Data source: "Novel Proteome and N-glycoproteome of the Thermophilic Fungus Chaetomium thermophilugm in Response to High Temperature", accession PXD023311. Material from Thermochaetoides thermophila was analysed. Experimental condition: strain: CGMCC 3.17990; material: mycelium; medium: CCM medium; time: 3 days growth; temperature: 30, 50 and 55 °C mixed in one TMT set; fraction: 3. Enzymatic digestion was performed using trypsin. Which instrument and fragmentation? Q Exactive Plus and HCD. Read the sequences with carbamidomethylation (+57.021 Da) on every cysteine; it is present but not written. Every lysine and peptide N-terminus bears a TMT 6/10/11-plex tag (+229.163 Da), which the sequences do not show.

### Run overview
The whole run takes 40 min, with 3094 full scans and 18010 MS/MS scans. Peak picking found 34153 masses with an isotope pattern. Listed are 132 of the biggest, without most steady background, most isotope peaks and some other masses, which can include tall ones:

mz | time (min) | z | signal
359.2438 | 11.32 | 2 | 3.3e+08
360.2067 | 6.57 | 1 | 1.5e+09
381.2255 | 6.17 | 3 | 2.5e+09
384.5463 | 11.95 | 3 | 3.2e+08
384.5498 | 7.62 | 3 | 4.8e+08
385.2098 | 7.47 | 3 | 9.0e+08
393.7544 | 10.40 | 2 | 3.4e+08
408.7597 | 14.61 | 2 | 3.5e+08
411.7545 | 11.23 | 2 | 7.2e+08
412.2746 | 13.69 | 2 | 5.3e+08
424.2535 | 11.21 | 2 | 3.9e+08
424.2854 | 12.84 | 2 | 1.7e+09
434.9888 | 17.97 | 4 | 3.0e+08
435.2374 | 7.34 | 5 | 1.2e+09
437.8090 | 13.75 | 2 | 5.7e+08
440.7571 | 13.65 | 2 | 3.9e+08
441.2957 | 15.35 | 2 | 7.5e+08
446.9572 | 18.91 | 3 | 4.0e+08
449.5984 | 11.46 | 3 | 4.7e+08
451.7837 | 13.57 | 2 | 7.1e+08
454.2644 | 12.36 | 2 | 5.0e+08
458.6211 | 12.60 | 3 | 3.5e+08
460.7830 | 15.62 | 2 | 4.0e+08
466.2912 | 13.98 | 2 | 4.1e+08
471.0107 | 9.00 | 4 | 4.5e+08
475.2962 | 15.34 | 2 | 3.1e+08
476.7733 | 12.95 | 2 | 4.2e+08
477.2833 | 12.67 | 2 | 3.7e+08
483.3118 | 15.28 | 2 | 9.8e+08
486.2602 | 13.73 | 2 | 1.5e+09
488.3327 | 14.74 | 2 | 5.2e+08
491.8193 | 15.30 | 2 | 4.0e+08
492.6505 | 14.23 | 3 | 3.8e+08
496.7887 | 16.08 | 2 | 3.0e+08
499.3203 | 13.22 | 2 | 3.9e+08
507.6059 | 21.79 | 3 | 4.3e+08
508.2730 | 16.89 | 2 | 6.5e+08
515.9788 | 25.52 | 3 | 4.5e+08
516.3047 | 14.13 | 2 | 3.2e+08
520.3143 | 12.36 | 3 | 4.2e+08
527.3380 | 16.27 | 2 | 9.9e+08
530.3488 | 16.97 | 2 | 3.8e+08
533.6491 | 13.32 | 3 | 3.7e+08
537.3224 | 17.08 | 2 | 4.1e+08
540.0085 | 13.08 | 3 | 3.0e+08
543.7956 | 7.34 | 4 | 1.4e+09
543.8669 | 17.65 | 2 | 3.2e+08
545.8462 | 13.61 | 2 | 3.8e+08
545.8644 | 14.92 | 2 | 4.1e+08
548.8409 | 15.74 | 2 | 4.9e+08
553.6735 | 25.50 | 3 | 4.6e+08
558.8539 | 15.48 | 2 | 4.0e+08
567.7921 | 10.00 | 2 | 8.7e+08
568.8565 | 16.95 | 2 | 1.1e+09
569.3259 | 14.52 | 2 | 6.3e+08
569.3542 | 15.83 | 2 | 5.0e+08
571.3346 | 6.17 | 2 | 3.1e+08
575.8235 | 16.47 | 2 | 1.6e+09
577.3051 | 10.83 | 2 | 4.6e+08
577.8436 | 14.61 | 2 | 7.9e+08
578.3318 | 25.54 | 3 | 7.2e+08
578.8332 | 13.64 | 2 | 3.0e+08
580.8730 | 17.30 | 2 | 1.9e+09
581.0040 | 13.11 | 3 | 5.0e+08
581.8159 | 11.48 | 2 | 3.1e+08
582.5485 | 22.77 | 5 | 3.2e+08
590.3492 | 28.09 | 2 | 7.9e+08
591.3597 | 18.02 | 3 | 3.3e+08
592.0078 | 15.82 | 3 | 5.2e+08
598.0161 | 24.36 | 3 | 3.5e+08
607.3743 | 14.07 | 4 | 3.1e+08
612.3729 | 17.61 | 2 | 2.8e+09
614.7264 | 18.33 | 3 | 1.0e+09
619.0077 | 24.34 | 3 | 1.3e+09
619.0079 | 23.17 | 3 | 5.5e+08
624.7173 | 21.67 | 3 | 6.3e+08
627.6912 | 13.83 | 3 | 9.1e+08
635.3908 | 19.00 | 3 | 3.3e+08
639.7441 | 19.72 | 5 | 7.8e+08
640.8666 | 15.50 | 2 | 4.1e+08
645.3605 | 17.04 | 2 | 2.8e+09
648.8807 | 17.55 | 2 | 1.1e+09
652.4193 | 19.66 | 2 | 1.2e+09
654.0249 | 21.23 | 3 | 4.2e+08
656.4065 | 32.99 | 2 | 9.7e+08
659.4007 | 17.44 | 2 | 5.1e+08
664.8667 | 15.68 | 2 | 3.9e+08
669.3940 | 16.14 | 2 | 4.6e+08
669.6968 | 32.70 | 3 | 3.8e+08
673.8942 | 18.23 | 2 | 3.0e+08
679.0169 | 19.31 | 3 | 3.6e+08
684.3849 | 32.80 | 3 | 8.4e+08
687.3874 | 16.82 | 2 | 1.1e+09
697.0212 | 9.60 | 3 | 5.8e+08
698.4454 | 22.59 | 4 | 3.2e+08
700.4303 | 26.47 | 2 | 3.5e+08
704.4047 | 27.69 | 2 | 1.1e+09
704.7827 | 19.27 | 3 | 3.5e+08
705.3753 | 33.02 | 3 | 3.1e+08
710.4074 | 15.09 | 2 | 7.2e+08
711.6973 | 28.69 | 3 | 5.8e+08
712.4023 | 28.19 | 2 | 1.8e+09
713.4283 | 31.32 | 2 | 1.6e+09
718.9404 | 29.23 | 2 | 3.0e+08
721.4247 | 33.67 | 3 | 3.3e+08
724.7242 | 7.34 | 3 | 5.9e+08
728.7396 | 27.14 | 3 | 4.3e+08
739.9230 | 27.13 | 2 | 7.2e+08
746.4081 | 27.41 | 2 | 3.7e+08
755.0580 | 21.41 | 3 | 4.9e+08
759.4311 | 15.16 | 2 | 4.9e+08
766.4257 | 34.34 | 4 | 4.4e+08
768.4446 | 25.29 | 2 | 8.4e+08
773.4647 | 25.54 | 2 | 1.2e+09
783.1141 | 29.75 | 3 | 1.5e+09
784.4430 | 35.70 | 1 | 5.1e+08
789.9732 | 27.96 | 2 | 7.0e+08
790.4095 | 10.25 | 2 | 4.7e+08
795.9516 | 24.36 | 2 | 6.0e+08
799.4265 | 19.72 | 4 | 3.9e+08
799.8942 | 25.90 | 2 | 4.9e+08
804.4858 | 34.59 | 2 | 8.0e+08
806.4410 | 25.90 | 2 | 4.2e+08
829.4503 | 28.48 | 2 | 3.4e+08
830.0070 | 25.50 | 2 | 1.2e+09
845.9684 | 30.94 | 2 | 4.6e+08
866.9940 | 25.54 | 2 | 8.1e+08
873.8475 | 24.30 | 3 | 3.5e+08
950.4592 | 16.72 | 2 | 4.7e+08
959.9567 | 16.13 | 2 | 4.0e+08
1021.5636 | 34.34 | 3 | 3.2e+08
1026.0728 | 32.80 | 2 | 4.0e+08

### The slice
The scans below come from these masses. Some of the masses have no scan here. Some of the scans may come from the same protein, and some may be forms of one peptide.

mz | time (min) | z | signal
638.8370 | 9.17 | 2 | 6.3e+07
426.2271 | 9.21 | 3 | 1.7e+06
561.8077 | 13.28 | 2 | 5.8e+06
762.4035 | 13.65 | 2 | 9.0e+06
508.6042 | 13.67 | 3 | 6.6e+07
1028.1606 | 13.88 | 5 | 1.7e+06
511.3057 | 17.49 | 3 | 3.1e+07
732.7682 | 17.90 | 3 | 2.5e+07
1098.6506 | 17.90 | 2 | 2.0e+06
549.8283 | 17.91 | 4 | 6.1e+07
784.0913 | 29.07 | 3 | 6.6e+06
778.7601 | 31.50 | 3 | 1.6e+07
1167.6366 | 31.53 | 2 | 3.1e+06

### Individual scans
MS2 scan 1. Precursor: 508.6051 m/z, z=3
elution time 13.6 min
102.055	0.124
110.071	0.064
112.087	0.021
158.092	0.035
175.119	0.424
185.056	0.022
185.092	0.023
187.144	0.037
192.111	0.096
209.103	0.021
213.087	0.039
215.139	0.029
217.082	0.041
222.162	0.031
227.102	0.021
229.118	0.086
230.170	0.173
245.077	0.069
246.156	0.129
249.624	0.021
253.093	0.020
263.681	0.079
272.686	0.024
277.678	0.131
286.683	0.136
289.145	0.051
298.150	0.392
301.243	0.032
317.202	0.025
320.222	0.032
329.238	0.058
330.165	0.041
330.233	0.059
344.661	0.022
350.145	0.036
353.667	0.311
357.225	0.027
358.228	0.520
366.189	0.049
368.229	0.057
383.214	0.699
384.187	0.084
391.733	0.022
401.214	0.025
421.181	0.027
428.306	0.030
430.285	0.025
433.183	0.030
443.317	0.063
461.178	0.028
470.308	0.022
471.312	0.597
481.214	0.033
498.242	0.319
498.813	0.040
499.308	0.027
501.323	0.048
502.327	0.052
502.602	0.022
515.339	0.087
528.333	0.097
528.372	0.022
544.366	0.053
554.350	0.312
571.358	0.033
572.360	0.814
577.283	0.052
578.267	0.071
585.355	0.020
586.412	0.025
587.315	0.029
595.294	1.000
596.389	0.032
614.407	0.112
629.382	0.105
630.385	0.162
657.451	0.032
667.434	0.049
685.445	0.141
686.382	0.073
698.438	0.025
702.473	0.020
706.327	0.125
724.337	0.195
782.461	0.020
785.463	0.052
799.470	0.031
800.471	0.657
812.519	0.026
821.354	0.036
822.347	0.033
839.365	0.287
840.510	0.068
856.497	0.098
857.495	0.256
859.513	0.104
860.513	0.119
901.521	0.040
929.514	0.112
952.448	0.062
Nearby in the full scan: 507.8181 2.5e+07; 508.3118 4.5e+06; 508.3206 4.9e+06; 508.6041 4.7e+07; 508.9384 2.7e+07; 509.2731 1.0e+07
Possible sequences:
- QLTLDEPDHAR: high, 99%
Source protein: 2-oxoglutarate reductase (CTHT_0028080, G0S7G7, Chaetomium thermophilum)
Assigned peaks:
mz,ion
175.119,y1
246.156,y2
383.214,y3
192.111,y3²⁺
498.242,y4
249.624,y4²⁺
595.294,y5
298.150,y5²⁺
724.337,y6
839.365,y7
952.448,y8
358.228,b1
471.312,b2
572.360,b3
685.445,b4
800.471,b5
929.514,b6
158.092,y1-NH3
366.189,y3-NH3
481.214,y4-NH3
577.283,y5-H2O
578.267,y5-NH3
289.145,y5-H2O²⁺
706.327,y6-H2O
353.667,y6-H2O²⁺
821.354,y7-H2O
554.350,b3-H2O
667.434,b4-H2O
782.461,b5-H2O
330.233,a1
443.317,a2
544.366,a3
657.451,a4
901.521,a6
502.602,prec-H2O³⁺
185.092,int. PD-CO
187.144,int. LT-CO
209.103,int. HA
213.087,int. PD
215.139,int. LT
217.082,int. DE-CO
227.102,int. EP
229.118,int. LD
245.077,int. DE
253.093,int. DH
330.165,int. TLD
350.145,int. PDH
421.181,int. PDHA
102.055,immonium E
110.071,immonium H
112.087,immonium R-NH3
230.170,tag ion

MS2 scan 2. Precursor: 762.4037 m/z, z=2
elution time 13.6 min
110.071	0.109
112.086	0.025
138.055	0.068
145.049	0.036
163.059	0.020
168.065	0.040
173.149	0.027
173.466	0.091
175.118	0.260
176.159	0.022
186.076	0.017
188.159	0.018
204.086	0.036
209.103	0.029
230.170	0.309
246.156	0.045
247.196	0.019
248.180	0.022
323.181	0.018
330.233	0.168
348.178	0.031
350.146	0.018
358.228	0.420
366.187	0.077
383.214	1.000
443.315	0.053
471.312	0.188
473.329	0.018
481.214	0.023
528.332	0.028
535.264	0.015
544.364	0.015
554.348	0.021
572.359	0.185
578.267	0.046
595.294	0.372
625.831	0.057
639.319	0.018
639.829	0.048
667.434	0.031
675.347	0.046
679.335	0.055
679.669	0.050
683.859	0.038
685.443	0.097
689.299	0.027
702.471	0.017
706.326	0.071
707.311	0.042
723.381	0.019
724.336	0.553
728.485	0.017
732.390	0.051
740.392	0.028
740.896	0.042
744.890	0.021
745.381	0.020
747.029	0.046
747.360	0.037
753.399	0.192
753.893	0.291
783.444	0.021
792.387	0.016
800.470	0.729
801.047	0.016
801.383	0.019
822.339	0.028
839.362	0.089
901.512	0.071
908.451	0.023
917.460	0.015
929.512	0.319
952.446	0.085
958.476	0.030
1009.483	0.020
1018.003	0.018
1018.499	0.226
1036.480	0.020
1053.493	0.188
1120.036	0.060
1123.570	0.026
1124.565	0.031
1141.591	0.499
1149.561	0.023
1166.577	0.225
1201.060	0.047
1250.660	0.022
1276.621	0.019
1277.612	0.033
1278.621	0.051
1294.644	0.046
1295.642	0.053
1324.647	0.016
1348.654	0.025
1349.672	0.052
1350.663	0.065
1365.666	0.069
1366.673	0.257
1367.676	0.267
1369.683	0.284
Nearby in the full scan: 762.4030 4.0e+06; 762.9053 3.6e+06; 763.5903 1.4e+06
Same neutral mass as scan 1, at another charge and at about the same time. The peaks in common include scan 1's b6, y1, y2, y3, y5, y6, y7 and y8.
Possible sequences:
- QLTLDEPDHAR: high, 99%
Source protein: 2-oxoglutarate reductase (CTHT_0028080, G0S7G7, Chaetomium thermophilum)
Assigned peaks:
mz,ion
175.118,y1
246.156,y2
383.214,y3
595.294,y5
724.336,y6
839.362,y7
952.446,y8
1053.493,y9
1166.577,y10
358.228,b1
471.312,b2
572.359,b3
685.443,b4
800.470,b5
929.512,b6
1141.591,b8
639.829,b9²⁺
675.347,b10²⁺
366.187,y3-NH3
481.214,y4-NH3
578.267,y5-NH3
706.326,y6-H2O
707.311,y6-NH3
822.339,y7-NH3
1149.561,y10-NH3
554.348,b3-H2O
667.434,b4-H2O
783.444,b5-NH3
1124.565,b8-NH3
330.233,a1
443.315,a2
544.364,a3
901.512,a6
753.399,prec-H2O²⁺
753.893,prec-NH3²⁺
209.103,int. HA
350.146,int. PDH
110.071,immonium H
112.086,immonium R-NH3
230.170,tag ion

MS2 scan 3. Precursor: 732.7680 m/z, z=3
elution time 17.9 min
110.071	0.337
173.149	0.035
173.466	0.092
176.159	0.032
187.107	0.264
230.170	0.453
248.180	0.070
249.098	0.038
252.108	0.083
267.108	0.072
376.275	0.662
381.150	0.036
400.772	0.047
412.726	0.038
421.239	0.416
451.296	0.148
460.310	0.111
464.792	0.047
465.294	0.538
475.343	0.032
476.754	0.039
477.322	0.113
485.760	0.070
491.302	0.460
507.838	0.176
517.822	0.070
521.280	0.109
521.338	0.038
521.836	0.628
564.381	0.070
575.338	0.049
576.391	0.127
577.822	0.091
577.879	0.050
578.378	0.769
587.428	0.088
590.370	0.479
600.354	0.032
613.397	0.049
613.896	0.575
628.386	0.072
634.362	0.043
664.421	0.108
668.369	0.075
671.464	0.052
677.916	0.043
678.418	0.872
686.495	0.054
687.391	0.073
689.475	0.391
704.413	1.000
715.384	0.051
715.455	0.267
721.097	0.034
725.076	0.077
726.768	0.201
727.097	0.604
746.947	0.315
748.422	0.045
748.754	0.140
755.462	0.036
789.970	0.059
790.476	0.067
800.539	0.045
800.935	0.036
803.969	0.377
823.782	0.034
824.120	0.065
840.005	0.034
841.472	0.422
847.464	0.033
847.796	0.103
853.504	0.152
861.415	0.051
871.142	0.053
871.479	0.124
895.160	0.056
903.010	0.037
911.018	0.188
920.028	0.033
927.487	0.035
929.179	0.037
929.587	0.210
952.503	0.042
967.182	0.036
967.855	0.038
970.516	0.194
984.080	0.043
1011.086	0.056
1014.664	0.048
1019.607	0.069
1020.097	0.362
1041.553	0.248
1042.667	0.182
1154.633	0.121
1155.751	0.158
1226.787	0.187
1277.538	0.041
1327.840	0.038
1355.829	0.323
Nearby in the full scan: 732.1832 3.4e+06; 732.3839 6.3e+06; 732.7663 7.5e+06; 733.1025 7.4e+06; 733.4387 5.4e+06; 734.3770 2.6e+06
Possible sequences:
- KVNEILAEHNVDK: high, 99%
Source protein: 2-oxoglutarate reductase (CTHT_0028080, G0S7G7, Chaetomium thermophilum)
Assigned peaks:
mz,ion
376.275,y1
491.302,y2
590.370,y3
704.413,y4
841.472,y5
421.239,y5²⁺
970.516,y6
485.760,y6²⁺
1041.553,y7
521.280,y7²⁺
1154.633,y8
577.822,y8²⁺
634.362,y9²⁺
587.428,b1
686.495,b2
800.539,b3
400.772,b3²⁺
929.587,b4
465.294,b4²⁺
1042.667,b5
521.836,b5²⁺
1155.751,b6
578.378,b6²⁺
1226.787,b7
613.896,b7²⁺
1355.829,b8
678.418,b8²⁺
746.947,b9²⁺
803.969,b10²⁺
853.504,b11²⁺
911.018,b12²⁺
687.391,y4-NH3
412.726,y5-NH3²⁺
952.503,y6-H2O
476.754,y6-H2O²⁺
1014.664,a5
1327.840,a8
726.768,prec-H2O³⁺
727.097,prec-NH3³⁺
249.098,int. EH-H2O
252.108,int. HN
267.108,int. EH
381.150,int. EHN
110.071,immonium H
230.170,tag ion

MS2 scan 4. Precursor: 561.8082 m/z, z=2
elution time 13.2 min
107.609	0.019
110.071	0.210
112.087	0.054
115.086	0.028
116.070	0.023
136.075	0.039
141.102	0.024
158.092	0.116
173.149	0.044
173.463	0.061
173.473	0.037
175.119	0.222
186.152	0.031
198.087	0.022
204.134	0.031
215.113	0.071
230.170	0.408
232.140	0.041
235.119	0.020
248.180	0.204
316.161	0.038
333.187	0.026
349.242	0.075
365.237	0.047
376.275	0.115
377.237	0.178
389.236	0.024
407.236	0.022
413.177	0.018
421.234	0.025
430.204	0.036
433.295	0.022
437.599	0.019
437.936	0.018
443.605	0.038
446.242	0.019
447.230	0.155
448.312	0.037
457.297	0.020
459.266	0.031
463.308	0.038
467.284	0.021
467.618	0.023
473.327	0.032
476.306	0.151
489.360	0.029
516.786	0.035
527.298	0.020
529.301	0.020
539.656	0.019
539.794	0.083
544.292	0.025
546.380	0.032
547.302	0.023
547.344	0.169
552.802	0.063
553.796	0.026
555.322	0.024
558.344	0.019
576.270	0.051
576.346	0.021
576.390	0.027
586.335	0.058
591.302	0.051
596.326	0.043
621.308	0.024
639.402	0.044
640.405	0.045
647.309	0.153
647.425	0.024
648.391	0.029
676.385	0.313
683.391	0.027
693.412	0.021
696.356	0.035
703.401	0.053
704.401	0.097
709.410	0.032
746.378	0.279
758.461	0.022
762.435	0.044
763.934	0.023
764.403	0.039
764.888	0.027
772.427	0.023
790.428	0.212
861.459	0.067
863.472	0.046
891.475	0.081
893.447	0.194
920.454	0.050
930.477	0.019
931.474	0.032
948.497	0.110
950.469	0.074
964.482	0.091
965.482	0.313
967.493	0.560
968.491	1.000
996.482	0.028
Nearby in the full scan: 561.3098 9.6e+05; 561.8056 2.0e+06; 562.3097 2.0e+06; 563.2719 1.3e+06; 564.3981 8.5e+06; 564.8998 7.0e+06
Possible sequences:
- FVAENTGR: high, 99%
Source protein: Deaminase-like protein (CTHT_0042180, G0SAG3, Chaetomium thermophilum)
Assigned peaks:
mz,ion
175.119,y1
232.140,y2
333.187,y3
447.230,y4
576.270,y5
647.309,y6
746.378,y7
377.237,b1
476.306,b2
547.344,b3
676.385,b4
790.428,b5
891.475,b6
948.497,b7
158.092,y1-NH3
215.113,y2-NH3
316.161,y3-NH3
430.204,y4-NH3
930.477,b7-H2O
931.474,b7-NH3
349.242,a1
448.312,a2
648.391,a4
762.435,a5
552.802,prec-H2O²⁺
112.087,immonium R-NH3
230.170,tag ion

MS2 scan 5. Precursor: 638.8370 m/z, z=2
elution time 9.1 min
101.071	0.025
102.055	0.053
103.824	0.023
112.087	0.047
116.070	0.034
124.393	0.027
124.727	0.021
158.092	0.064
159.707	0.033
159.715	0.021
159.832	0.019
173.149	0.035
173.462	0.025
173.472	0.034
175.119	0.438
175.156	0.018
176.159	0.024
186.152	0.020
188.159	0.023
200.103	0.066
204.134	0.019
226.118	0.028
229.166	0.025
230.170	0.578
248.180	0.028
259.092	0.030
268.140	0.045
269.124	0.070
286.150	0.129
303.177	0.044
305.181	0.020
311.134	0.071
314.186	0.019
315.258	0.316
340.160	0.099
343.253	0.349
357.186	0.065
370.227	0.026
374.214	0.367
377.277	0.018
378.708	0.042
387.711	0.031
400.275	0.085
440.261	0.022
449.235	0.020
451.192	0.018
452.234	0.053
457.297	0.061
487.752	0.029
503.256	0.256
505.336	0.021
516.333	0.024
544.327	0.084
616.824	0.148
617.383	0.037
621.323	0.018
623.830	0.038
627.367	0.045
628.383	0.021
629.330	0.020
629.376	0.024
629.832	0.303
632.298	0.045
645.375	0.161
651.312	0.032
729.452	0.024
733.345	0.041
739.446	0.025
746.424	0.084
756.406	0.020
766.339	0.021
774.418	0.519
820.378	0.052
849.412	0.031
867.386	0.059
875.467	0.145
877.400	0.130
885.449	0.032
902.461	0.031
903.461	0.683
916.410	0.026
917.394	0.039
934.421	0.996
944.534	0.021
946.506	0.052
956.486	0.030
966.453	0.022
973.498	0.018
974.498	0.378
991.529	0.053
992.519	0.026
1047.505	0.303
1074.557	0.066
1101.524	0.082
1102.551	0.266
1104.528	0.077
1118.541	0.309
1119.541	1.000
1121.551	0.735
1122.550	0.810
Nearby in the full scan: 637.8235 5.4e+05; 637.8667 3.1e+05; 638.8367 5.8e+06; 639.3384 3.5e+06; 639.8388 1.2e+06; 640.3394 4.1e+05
Possible sequences:
- IGGSTEEAQR: high, 99%
Source protein: 2-oxoglutarate reductase (CTHT_0028080, G0S7G7, Chaetomium thermophilum)
Assigned peaks:
mz,ion
175.119,y1
303.177,y2
374.214,y3
503.256,y4
632.298,y5
733.345,y6
820.378,y7
877.400,y8
934.421,y9
343.253,b1
400.275,b2
457.297,b3
544.327,b4
645.375,b5
774.418,b6
903.461,b7
974.498,b8
1102.551,b9
158.092,y1-NH3
286.150,y2-NH3
357.186,y3-NH3
916.410,y9-H2O
917.394,y9-NH3
627.367,b5-H2O
756.406,b6-H2O
885.449,b7-H2O
956.486,b8-H2O
315.258,a1
516.333,a4
617.383,a5
746.424,a6
875.467,a7
946.506,a8
1074.557,a9
629.832,prec-H2O²⁺
200.103,int. AQ
259.092,int. EE
101.071,immonium Q
102.055,immonium E
112.087,immonium R-NH3
230.170,tag ion

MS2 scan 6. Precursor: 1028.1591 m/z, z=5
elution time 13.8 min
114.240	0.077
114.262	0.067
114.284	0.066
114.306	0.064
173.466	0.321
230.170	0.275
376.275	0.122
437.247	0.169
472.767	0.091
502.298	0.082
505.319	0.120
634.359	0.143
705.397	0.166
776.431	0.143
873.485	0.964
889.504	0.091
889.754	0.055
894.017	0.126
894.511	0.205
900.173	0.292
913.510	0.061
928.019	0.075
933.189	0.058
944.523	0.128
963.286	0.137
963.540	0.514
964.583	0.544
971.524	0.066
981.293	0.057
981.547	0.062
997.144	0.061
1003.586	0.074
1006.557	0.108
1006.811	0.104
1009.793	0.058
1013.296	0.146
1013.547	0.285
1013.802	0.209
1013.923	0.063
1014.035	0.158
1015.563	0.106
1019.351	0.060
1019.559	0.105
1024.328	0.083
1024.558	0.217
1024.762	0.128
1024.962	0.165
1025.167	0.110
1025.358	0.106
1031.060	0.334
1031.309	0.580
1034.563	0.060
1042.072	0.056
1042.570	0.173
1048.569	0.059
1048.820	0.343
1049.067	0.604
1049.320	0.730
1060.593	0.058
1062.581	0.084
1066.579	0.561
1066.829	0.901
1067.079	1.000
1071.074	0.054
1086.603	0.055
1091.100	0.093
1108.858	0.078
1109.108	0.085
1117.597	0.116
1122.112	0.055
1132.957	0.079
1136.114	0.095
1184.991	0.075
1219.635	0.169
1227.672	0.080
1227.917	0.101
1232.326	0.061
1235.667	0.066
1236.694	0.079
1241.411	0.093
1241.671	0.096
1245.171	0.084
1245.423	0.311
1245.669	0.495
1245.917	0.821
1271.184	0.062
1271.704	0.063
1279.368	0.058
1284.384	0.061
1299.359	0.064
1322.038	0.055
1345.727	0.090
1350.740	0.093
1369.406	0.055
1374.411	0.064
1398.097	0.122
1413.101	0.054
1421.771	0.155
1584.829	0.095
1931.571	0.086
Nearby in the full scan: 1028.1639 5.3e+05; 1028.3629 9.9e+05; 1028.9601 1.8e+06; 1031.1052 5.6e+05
Possible sequences:
- TEEGKPAEEKPAEGEAKPAEEAKPAEAEAAAPAAEEK as its M+1 isotope: fairly high, 90%
Source protein: Meiotic expression up-regulated protein 6 PH domain-containing protein (CTHT_0073550, G0SHV9, Chaetomium thermophilum)
Assigned peaks:
mz,ion
376.275,y1
505.319,y2
634.359,y3
705.397,y4
776.431,y5
873.485,y6
437.247,y6²⁺
944.523,y7
472.767,y7²⁺
1015.563,y8
1086.603,y9
1006.557,y16²⁺
1219.635,y20²⁺
1279.368,y29³⁺
1003.586,b5
502.298,b5²⁺
894.017,b10²⁺
1042.570,b13²⁺
1071.074,b14²⁺
900.173,b17³⁺
1184.991,b23³⁺
1350.740,b28³⁺
1374.411,b29³⁺
1398.097,b30³⁺
1421.771,b31³⁺
1062.581,b14-NH3²⁺
1024.558,prec-NH3⁵⁺
230.170,tag ion
894.511,b10²⁺ iso1
1024.762,prec-NH3⁵⁺ iso1
1024.962,prec-NH3⁵⁺ iso2
1025.167,prec-NH3⁵⁺ iso3

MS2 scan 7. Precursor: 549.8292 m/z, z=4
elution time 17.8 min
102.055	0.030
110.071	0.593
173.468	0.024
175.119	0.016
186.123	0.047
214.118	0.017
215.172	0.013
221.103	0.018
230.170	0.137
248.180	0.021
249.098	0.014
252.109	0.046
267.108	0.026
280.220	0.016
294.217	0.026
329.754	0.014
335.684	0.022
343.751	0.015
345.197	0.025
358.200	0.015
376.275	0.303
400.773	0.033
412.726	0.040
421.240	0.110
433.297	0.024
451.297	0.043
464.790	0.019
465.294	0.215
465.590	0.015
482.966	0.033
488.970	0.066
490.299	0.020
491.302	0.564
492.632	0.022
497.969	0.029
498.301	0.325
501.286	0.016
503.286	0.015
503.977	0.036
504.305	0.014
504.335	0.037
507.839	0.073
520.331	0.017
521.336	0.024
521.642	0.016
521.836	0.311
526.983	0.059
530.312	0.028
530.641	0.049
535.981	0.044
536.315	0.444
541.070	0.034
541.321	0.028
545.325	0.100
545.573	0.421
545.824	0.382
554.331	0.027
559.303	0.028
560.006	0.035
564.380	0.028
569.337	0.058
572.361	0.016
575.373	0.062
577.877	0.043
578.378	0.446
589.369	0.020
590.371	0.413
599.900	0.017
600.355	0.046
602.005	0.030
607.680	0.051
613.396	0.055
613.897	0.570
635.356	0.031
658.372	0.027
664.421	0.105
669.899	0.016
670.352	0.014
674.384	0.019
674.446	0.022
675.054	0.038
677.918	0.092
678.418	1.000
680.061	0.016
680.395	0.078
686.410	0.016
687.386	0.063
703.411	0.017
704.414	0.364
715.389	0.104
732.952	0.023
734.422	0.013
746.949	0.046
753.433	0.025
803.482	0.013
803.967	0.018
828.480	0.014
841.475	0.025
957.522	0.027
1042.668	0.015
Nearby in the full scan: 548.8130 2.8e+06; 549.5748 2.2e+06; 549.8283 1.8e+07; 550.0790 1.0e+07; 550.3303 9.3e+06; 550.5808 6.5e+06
Same neutral mass as scan 3, in a different charge state and at about the same time. Recurring here: that scan's b9²⁺, b10²⁺, y1, y2, y3, y4, y5 and y5²⁺.
Possible sequences:
- KVNEILAEHNVDK: high, 99%
Source protein: 2-oxoglutarate reductase (CTHT_0028080, G0S7G7, Chaetomium thermophilum)
Assigned peaks:
mz,ion
376.275,y1
491.302,y2
590.371,y3
704.414,y4
841.475,y5
421.240,y5²⁺
294.217,b1²⁺
343.751,b2²⁺
400.773,b3²⁺
465.294,b4²⁺
1042.668,b5
521.836,b5²⁺
578.378,b6²⁺
613.897,b7²⁺
678.418,b8²⁺
746.949,b9²⁺
498.301,b9³⁺
803.967,b10²⁺
536.315,b10³⁺
569.337,b11³⁺
607.680,b12³⁺
572.361,y3-H2O
687.386,y4-NH3
412.726,y5-NH3²⁺
669.899,b8-NH3²⁺
545.325,prec-H2O⁴⁺
545.573,prec-NH3⁴⁺
186.123,int. VN-CO
214.118,int. VN
249.098,int. EH-H2O
252.109,int. HN
267.108,int. EH
102.055,immonium E
110.071,immonium H
230.170,tag ion
545.824,prec-NH3⁴⁺ iso1

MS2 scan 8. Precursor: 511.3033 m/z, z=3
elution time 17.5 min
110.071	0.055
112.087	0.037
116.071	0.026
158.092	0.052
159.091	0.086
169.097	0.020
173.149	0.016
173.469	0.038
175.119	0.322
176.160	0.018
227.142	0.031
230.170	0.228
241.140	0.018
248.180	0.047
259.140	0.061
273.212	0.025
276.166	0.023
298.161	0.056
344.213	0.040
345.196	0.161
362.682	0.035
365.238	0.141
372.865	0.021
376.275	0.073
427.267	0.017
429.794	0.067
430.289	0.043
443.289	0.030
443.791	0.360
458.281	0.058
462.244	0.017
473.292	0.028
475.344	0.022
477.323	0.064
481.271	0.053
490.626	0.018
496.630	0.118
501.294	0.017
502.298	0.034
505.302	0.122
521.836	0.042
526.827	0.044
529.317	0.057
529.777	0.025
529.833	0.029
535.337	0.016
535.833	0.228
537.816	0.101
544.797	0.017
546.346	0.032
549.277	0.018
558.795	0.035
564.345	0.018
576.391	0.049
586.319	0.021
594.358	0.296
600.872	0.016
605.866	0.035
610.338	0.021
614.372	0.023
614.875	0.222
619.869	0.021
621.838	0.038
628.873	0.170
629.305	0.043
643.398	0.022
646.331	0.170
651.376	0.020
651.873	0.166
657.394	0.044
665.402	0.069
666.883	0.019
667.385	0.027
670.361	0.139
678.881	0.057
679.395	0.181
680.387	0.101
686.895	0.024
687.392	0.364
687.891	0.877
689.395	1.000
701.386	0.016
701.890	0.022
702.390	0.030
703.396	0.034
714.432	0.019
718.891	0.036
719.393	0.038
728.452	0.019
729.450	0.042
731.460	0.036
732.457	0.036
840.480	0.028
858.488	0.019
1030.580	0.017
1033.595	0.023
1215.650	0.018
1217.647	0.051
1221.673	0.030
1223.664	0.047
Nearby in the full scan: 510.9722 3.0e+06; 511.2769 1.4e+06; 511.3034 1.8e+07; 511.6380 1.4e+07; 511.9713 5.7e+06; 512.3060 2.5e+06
Possible sequences:
- DIAKPSWTR: high, 99%
Source protein: 2-oxoglutarate reductase (CTHT_0028080, G0S7G7, Chaetomium thermophilum)
Assigned peaks:
mz,ion
175.119,y1
276.166,y2
462.244,y3
549.277,y4
646.331,y5
502.298,y6²⁺
537.816,y7²⁺
594.358,y8²⁺
345.196,b1
458.281,b2
529.317,b3
443.791,b4²⁺
535.833,b6²⁺
628.873,b7²⁺
679.395,b8²⁺
158.092,y1-NH3
259.140,y2-NH3
629.305,y5-NH3
526.827,b6-H2O²⁺
619.869,b7-H2O²⁺
430.289,a2
505.302,prec-H2O³⁺
112.087,immonium R-NH3
159.091,immonium W
230.170,tag ion

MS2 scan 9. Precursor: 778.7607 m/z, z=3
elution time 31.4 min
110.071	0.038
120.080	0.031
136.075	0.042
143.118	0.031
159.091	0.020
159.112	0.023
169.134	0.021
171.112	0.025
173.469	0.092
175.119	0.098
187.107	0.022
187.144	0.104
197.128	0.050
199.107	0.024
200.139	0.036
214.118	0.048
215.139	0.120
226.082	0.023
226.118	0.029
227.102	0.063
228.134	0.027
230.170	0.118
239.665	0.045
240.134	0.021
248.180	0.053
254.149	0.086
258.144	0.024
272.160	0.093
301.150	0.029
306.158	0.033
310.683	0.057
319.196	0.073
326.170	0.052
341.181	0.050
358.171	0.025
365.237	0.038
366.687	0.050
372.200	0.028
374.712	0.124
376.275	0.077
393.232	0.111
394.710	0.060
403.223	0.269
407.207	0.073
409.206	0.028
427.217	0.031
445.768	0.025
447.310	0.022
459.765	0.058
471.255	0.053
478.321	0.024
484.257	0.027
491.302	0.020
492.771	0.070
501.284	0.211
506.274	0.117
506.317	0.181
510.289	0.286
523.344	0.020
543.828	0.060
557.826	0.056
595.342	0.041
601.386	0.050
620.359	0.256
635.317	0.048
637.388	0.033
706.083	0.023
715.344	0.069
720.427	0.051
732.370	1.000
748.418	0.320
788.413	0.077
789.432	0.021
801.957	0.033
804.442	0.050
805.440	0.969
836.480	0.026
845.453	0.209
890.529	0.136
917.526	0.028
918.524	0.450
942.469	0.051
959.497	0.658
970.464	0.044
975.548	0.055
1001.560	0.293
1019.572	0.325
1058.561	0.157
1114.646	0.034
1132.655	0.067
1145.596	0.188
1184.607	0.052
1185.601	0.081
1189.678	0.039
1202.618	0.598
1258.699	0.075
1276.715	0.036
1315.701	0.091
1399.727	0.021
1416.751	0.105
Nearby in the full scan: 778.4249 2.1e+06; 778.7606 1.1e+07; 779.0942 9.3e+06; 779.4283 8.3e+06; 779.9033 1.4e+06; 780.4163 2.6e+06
Possible sequences:
- YINQGITLGSVNLPEVTMR: high, 99%
Source protein: 2-oxoglutarate reductase (CTHT_0028080, G0S7G7, Chaetomium thermophilum)
Assigned peaks:
mz,ion
175.119,y1
306.158,y2
407.207,y3
506.274,y4
635.317,y5
732.370,y6
366.687,y6²⁺
845.453,y7
959.497,y8
1058.561,y9
1145.596,y10
1202.618,y11
1315.701,y12
1416.751,y13
393.232,b1
506.317,b2
620.359,b3
748.418,b4
805.440,b5
918.524,b6
1019.572,b7
1132.655,b8
1189.678,b9
1276.715,b10
715.344,y6-NH3
942.469,y8-NH3
1184.607,y11-H2O
1185.601,y11-NH3
1399.727,y13-NH3
788.413,b5-NH3
1001.560,b7-H2O
1114.646,b8-H2O
1258.699,b10-H2O
365.237,a1
478.321,a2
720.427,a4
890.529,a6
143.118,int. GI-CO
159.112,int. SV-CO
171.112,int. GI
187.107,int. SV
187.144,int. IT-CO
197.128,int. IT-H2O
199.107,int. PE-CO
200.139,int. IN-CO
214.118,int. VN
215.139,int. IT
227.102,int. PE
228.134,int. IN
240.134,int. LGS-H2O
254.149,int. GIT-H2O
258.144,int. LGS
272.160,int. GIT
301.150,int. SVN
326.170,int. PEV
358.171,int. GSVN
427.217,int. PEVT
136.075,immonium Y
230.170,tag ion

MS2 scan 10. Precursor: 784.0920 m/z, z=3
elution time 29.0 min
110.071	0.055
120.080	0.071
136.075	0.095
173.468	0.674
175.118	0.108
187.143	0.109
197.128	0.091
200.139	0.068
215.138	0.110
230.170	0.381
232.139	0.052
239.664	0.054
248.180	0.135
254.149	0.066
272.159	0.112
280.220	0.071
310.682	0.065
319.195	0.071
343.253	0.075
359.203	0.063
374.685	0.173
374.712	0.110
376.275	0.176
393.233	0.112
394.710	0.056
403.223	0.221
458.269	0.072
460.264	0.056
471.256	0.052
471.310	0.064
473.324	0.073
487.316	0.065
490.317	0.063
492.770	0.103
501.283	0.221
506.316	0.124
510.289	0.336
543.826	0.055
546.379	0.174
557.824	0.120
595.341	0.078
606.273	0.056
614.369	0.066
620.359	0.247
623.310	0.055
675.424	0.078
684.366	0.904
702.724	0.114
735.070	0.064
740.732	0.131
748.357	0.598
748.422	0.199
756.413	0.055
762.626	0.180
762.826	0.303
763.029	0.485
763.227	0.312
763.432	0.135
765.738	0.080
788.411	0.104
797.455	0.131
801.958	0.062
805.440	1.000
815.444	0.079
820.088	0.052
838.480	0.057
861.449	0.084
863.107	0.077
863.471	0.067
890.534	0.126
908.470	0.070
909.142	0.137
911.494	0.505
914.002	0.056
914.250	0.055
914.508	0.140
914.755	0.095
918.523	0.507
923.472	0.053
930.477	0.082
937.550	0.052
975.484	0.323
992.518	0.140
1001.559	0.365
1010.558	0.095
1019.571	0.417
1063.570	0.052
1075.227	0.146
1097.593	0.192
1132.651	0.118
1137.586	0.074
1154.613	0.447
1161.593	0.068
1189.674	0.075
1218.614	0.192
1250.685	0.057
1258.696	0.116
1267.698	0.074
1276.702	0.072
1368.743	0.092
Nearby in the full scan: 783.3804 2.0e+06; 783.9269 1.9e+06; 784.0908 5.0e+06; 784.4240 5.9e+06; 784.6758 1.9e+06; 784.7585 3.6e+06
Against scan 9, the neutral mass is about 15.99 Da heavier. Recurring here: scan 9's b4, b5, b6, b7, b8, b9, b10 and y1. Moved by the same mass, divided by the ion's charge: scan 9's y6 to 748.357, y6²⁺ to 374.685, y7 to 861.449, y8 to 975.484, y10 to 1161.593.
Possible sequences:
- YINQGITLGSVNLPEVTM[Oxidation]R: high, 99%
Source protein: 2-oxoglutarate reductase (CTHT_0028080, G0S7G7, Chaetomium thermophilum)
Assigned peaks:
mz,ion
175.118,y1
748.357,y6
374.685,y6²⁺
861.449,y7
975.484,y8
1161.593,y10
1218.614,y11
393.233,b1
506.316,b2
620.359,b3
748.422,b4
805.440,b5
918.523,b6
1019.571,b7
1132.651,b8
1189.674,b9
1276.702,b10
359.203,y3-CH4SO
458.269,y4-CH4SO
684.366,y6-CH4SO
797.455,y7-CH4SO
911.494,y8-CH4SO
1010.558,y9-CH4SO
1097.593,y10-CH4SO
1154.613,y11-CH4SO
1267.698,y12-CH4SO
1368.743,y13-CH4SO
788.411,b5-NH3
1001.559,b7-H2O
1258.696,b10-H2O
254.149,int. GIT-H2O
272.159,int. GIT
136.075,immonium Y
230.170,tag ion

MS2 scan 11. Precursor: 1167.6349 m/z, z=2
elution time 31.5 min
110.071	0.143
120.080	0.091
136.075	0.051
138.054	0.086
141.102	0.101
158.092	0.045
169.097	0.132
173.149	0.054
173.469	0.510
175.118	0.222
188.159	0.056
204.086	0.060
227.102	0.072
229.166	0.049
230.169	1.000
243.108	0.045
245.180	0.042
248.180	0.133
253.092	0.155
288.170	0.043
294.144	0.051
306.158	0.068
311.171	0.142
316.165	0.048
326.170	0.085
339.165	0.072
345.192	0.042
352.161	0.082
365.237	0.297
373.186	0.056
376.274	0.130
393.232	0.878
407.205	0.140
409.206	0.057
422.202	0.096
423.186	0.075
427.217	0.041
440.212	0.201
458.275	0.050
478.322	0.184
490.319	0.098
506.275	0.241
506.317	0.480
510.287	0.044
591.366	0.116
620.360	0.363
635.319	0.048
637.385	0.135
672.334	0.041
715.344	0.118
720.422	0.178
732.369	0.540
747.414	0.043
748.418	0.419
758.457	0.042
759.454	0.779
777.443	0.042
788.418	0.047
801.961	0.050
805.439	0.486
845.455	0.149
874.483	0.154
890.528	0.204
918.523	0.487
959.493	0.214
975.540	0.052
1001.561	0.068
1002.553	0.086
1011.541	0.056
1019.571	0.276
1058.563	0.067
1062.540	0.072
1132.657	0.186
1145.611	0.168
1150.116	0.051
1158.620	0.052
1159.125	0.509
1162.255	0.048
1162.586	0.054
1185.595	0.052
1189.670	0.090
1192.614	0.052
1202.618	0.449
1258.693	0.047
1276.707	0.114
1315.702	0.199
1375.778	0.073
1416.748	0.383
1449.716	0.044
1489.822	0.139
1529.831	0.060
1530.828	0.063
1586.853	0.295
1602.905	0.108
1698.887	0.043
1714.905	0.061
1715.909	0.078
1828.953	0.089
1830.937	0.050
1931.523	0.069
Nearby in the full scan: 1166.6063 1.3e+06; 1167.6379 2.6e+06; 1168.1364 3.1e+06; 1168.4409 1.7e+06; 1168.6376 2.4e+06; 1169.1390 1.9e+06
The same neutral mass as scan 9, at another charge and at about the same time. Recurring here: that scan's y5, y6, y7, y8, y9, y11, y12 and y13.
Possible sequences:
- YINQGITLGSVNLPEVTMR: high, 99%
Source protein: 2-oxoglutarate reductase (CTHT_0028080, G0S7G7, Chaetomium thermophilum)
Assigned peaks:
mz,ion
175.118,y1
306.158,y2
407.205,y3
506.275,y4
635.319,y5
732.369,y6
845.455,y7
959.493,y8
1058.563,y9
1202.618,y11
1315.702,y12
1416.748,y13
1529.831,y14
1586.853,y15
1714.905,y16
1828.953,y17
393.232,b1
506.317,b2
620.360,b3
748.418,b4
805.439,b5
918.523,b6
1019.571,b7
1132.657,b8
1189.670,b9
1276.707,b10
1375.778,b11
1489.822,b12
1602.905,b13
158.092,y1-NH3
715.344,y6-NH3
1185.595,y11-NH3
788.418,b5-NH3
1001.561,b7-H2O
1002.553,b7-NH3
1258.693,b10-H2O
365.237,a1
478.322,a2
720.422,a4
777.443,a5
890.528,a6
1158.620,prec-H2O²⁺
1159.125,prec-NH3²⁺
227.102,int. PE
243.108,int. NQ
326.170,int. PEV
427.217,int. PEVT
136.075,immonium Y
230.169,tag ion
1530.828,y14 iso1
1715.909,y16 iso1

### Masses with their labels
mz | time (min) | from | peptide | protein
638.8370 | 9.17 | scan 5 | IGGSTEEAQR | 2-oxoglutarate reductase (G0S7G7)
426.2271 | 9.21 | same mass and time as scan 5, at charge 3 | IGGSTEEAQR | 2-oxoglutarate reductase (G0S7G7)
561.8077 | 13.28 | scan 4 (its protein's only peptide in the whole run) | FVAENTGR | Deaminase-like protein (G0SAG3) (rests on one peptide)
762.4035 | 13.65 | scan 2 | QLTLDEPDHAR | 2-oxoglutarate reductase (G0S7G7)
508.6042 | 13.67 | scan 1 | QLTLDEPDHAR | 2-oxoglutarate reductase (G0S7G7)
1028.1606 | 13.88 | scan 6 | TEEGKPAEEKPAEGEAKPAEEAKPAEAEAAAPAAEEK as its M+1 isotope | Meiotic expression up-regulated protein 6 PH domain-containing protein (G0SHV9)
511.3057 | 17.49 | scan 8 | DIAKPSWTR | 2-oxoglutarate reductase (G0S7G7)
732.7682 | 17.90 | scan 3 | KVNEILAEHNVDK | 2-oxoglutarate reductase (G0S7G7)
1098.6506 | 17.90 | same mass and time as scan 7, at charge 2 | KVNEILAEHNVDK | 2-oxoglutarate reductase (G0S7G7)
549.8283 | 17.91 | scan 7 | KVNEILAEHNVDK | 2-oxoglutarate reductase (G0S7G7)
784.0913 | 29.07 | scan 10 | YINQGITLGSVNLPEVTM[Oxidation]R | 2-oxoglutarate reductase (G0S7G7)
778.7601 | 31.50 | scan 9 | YINQGITLGSVNLPEVTMR | 2-oxoglutarate reductase (G0S7G7)
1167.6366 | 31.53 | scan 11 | YINQGITLGSVNLPEVTMR | 2-oxoglutarate reductase (G0S7G7)

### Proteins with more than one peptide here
- Scans 1, 2, 3, 5, 7, 8, 9, 10 and 11: 5 peptides of 2-oxoglutarate reductase (CTHT_0028080, G0S7G7, Chaetomium thermophilum). These scans cover residues 6-14, 354-363, 376-405 and 419-431 of its 475 residues.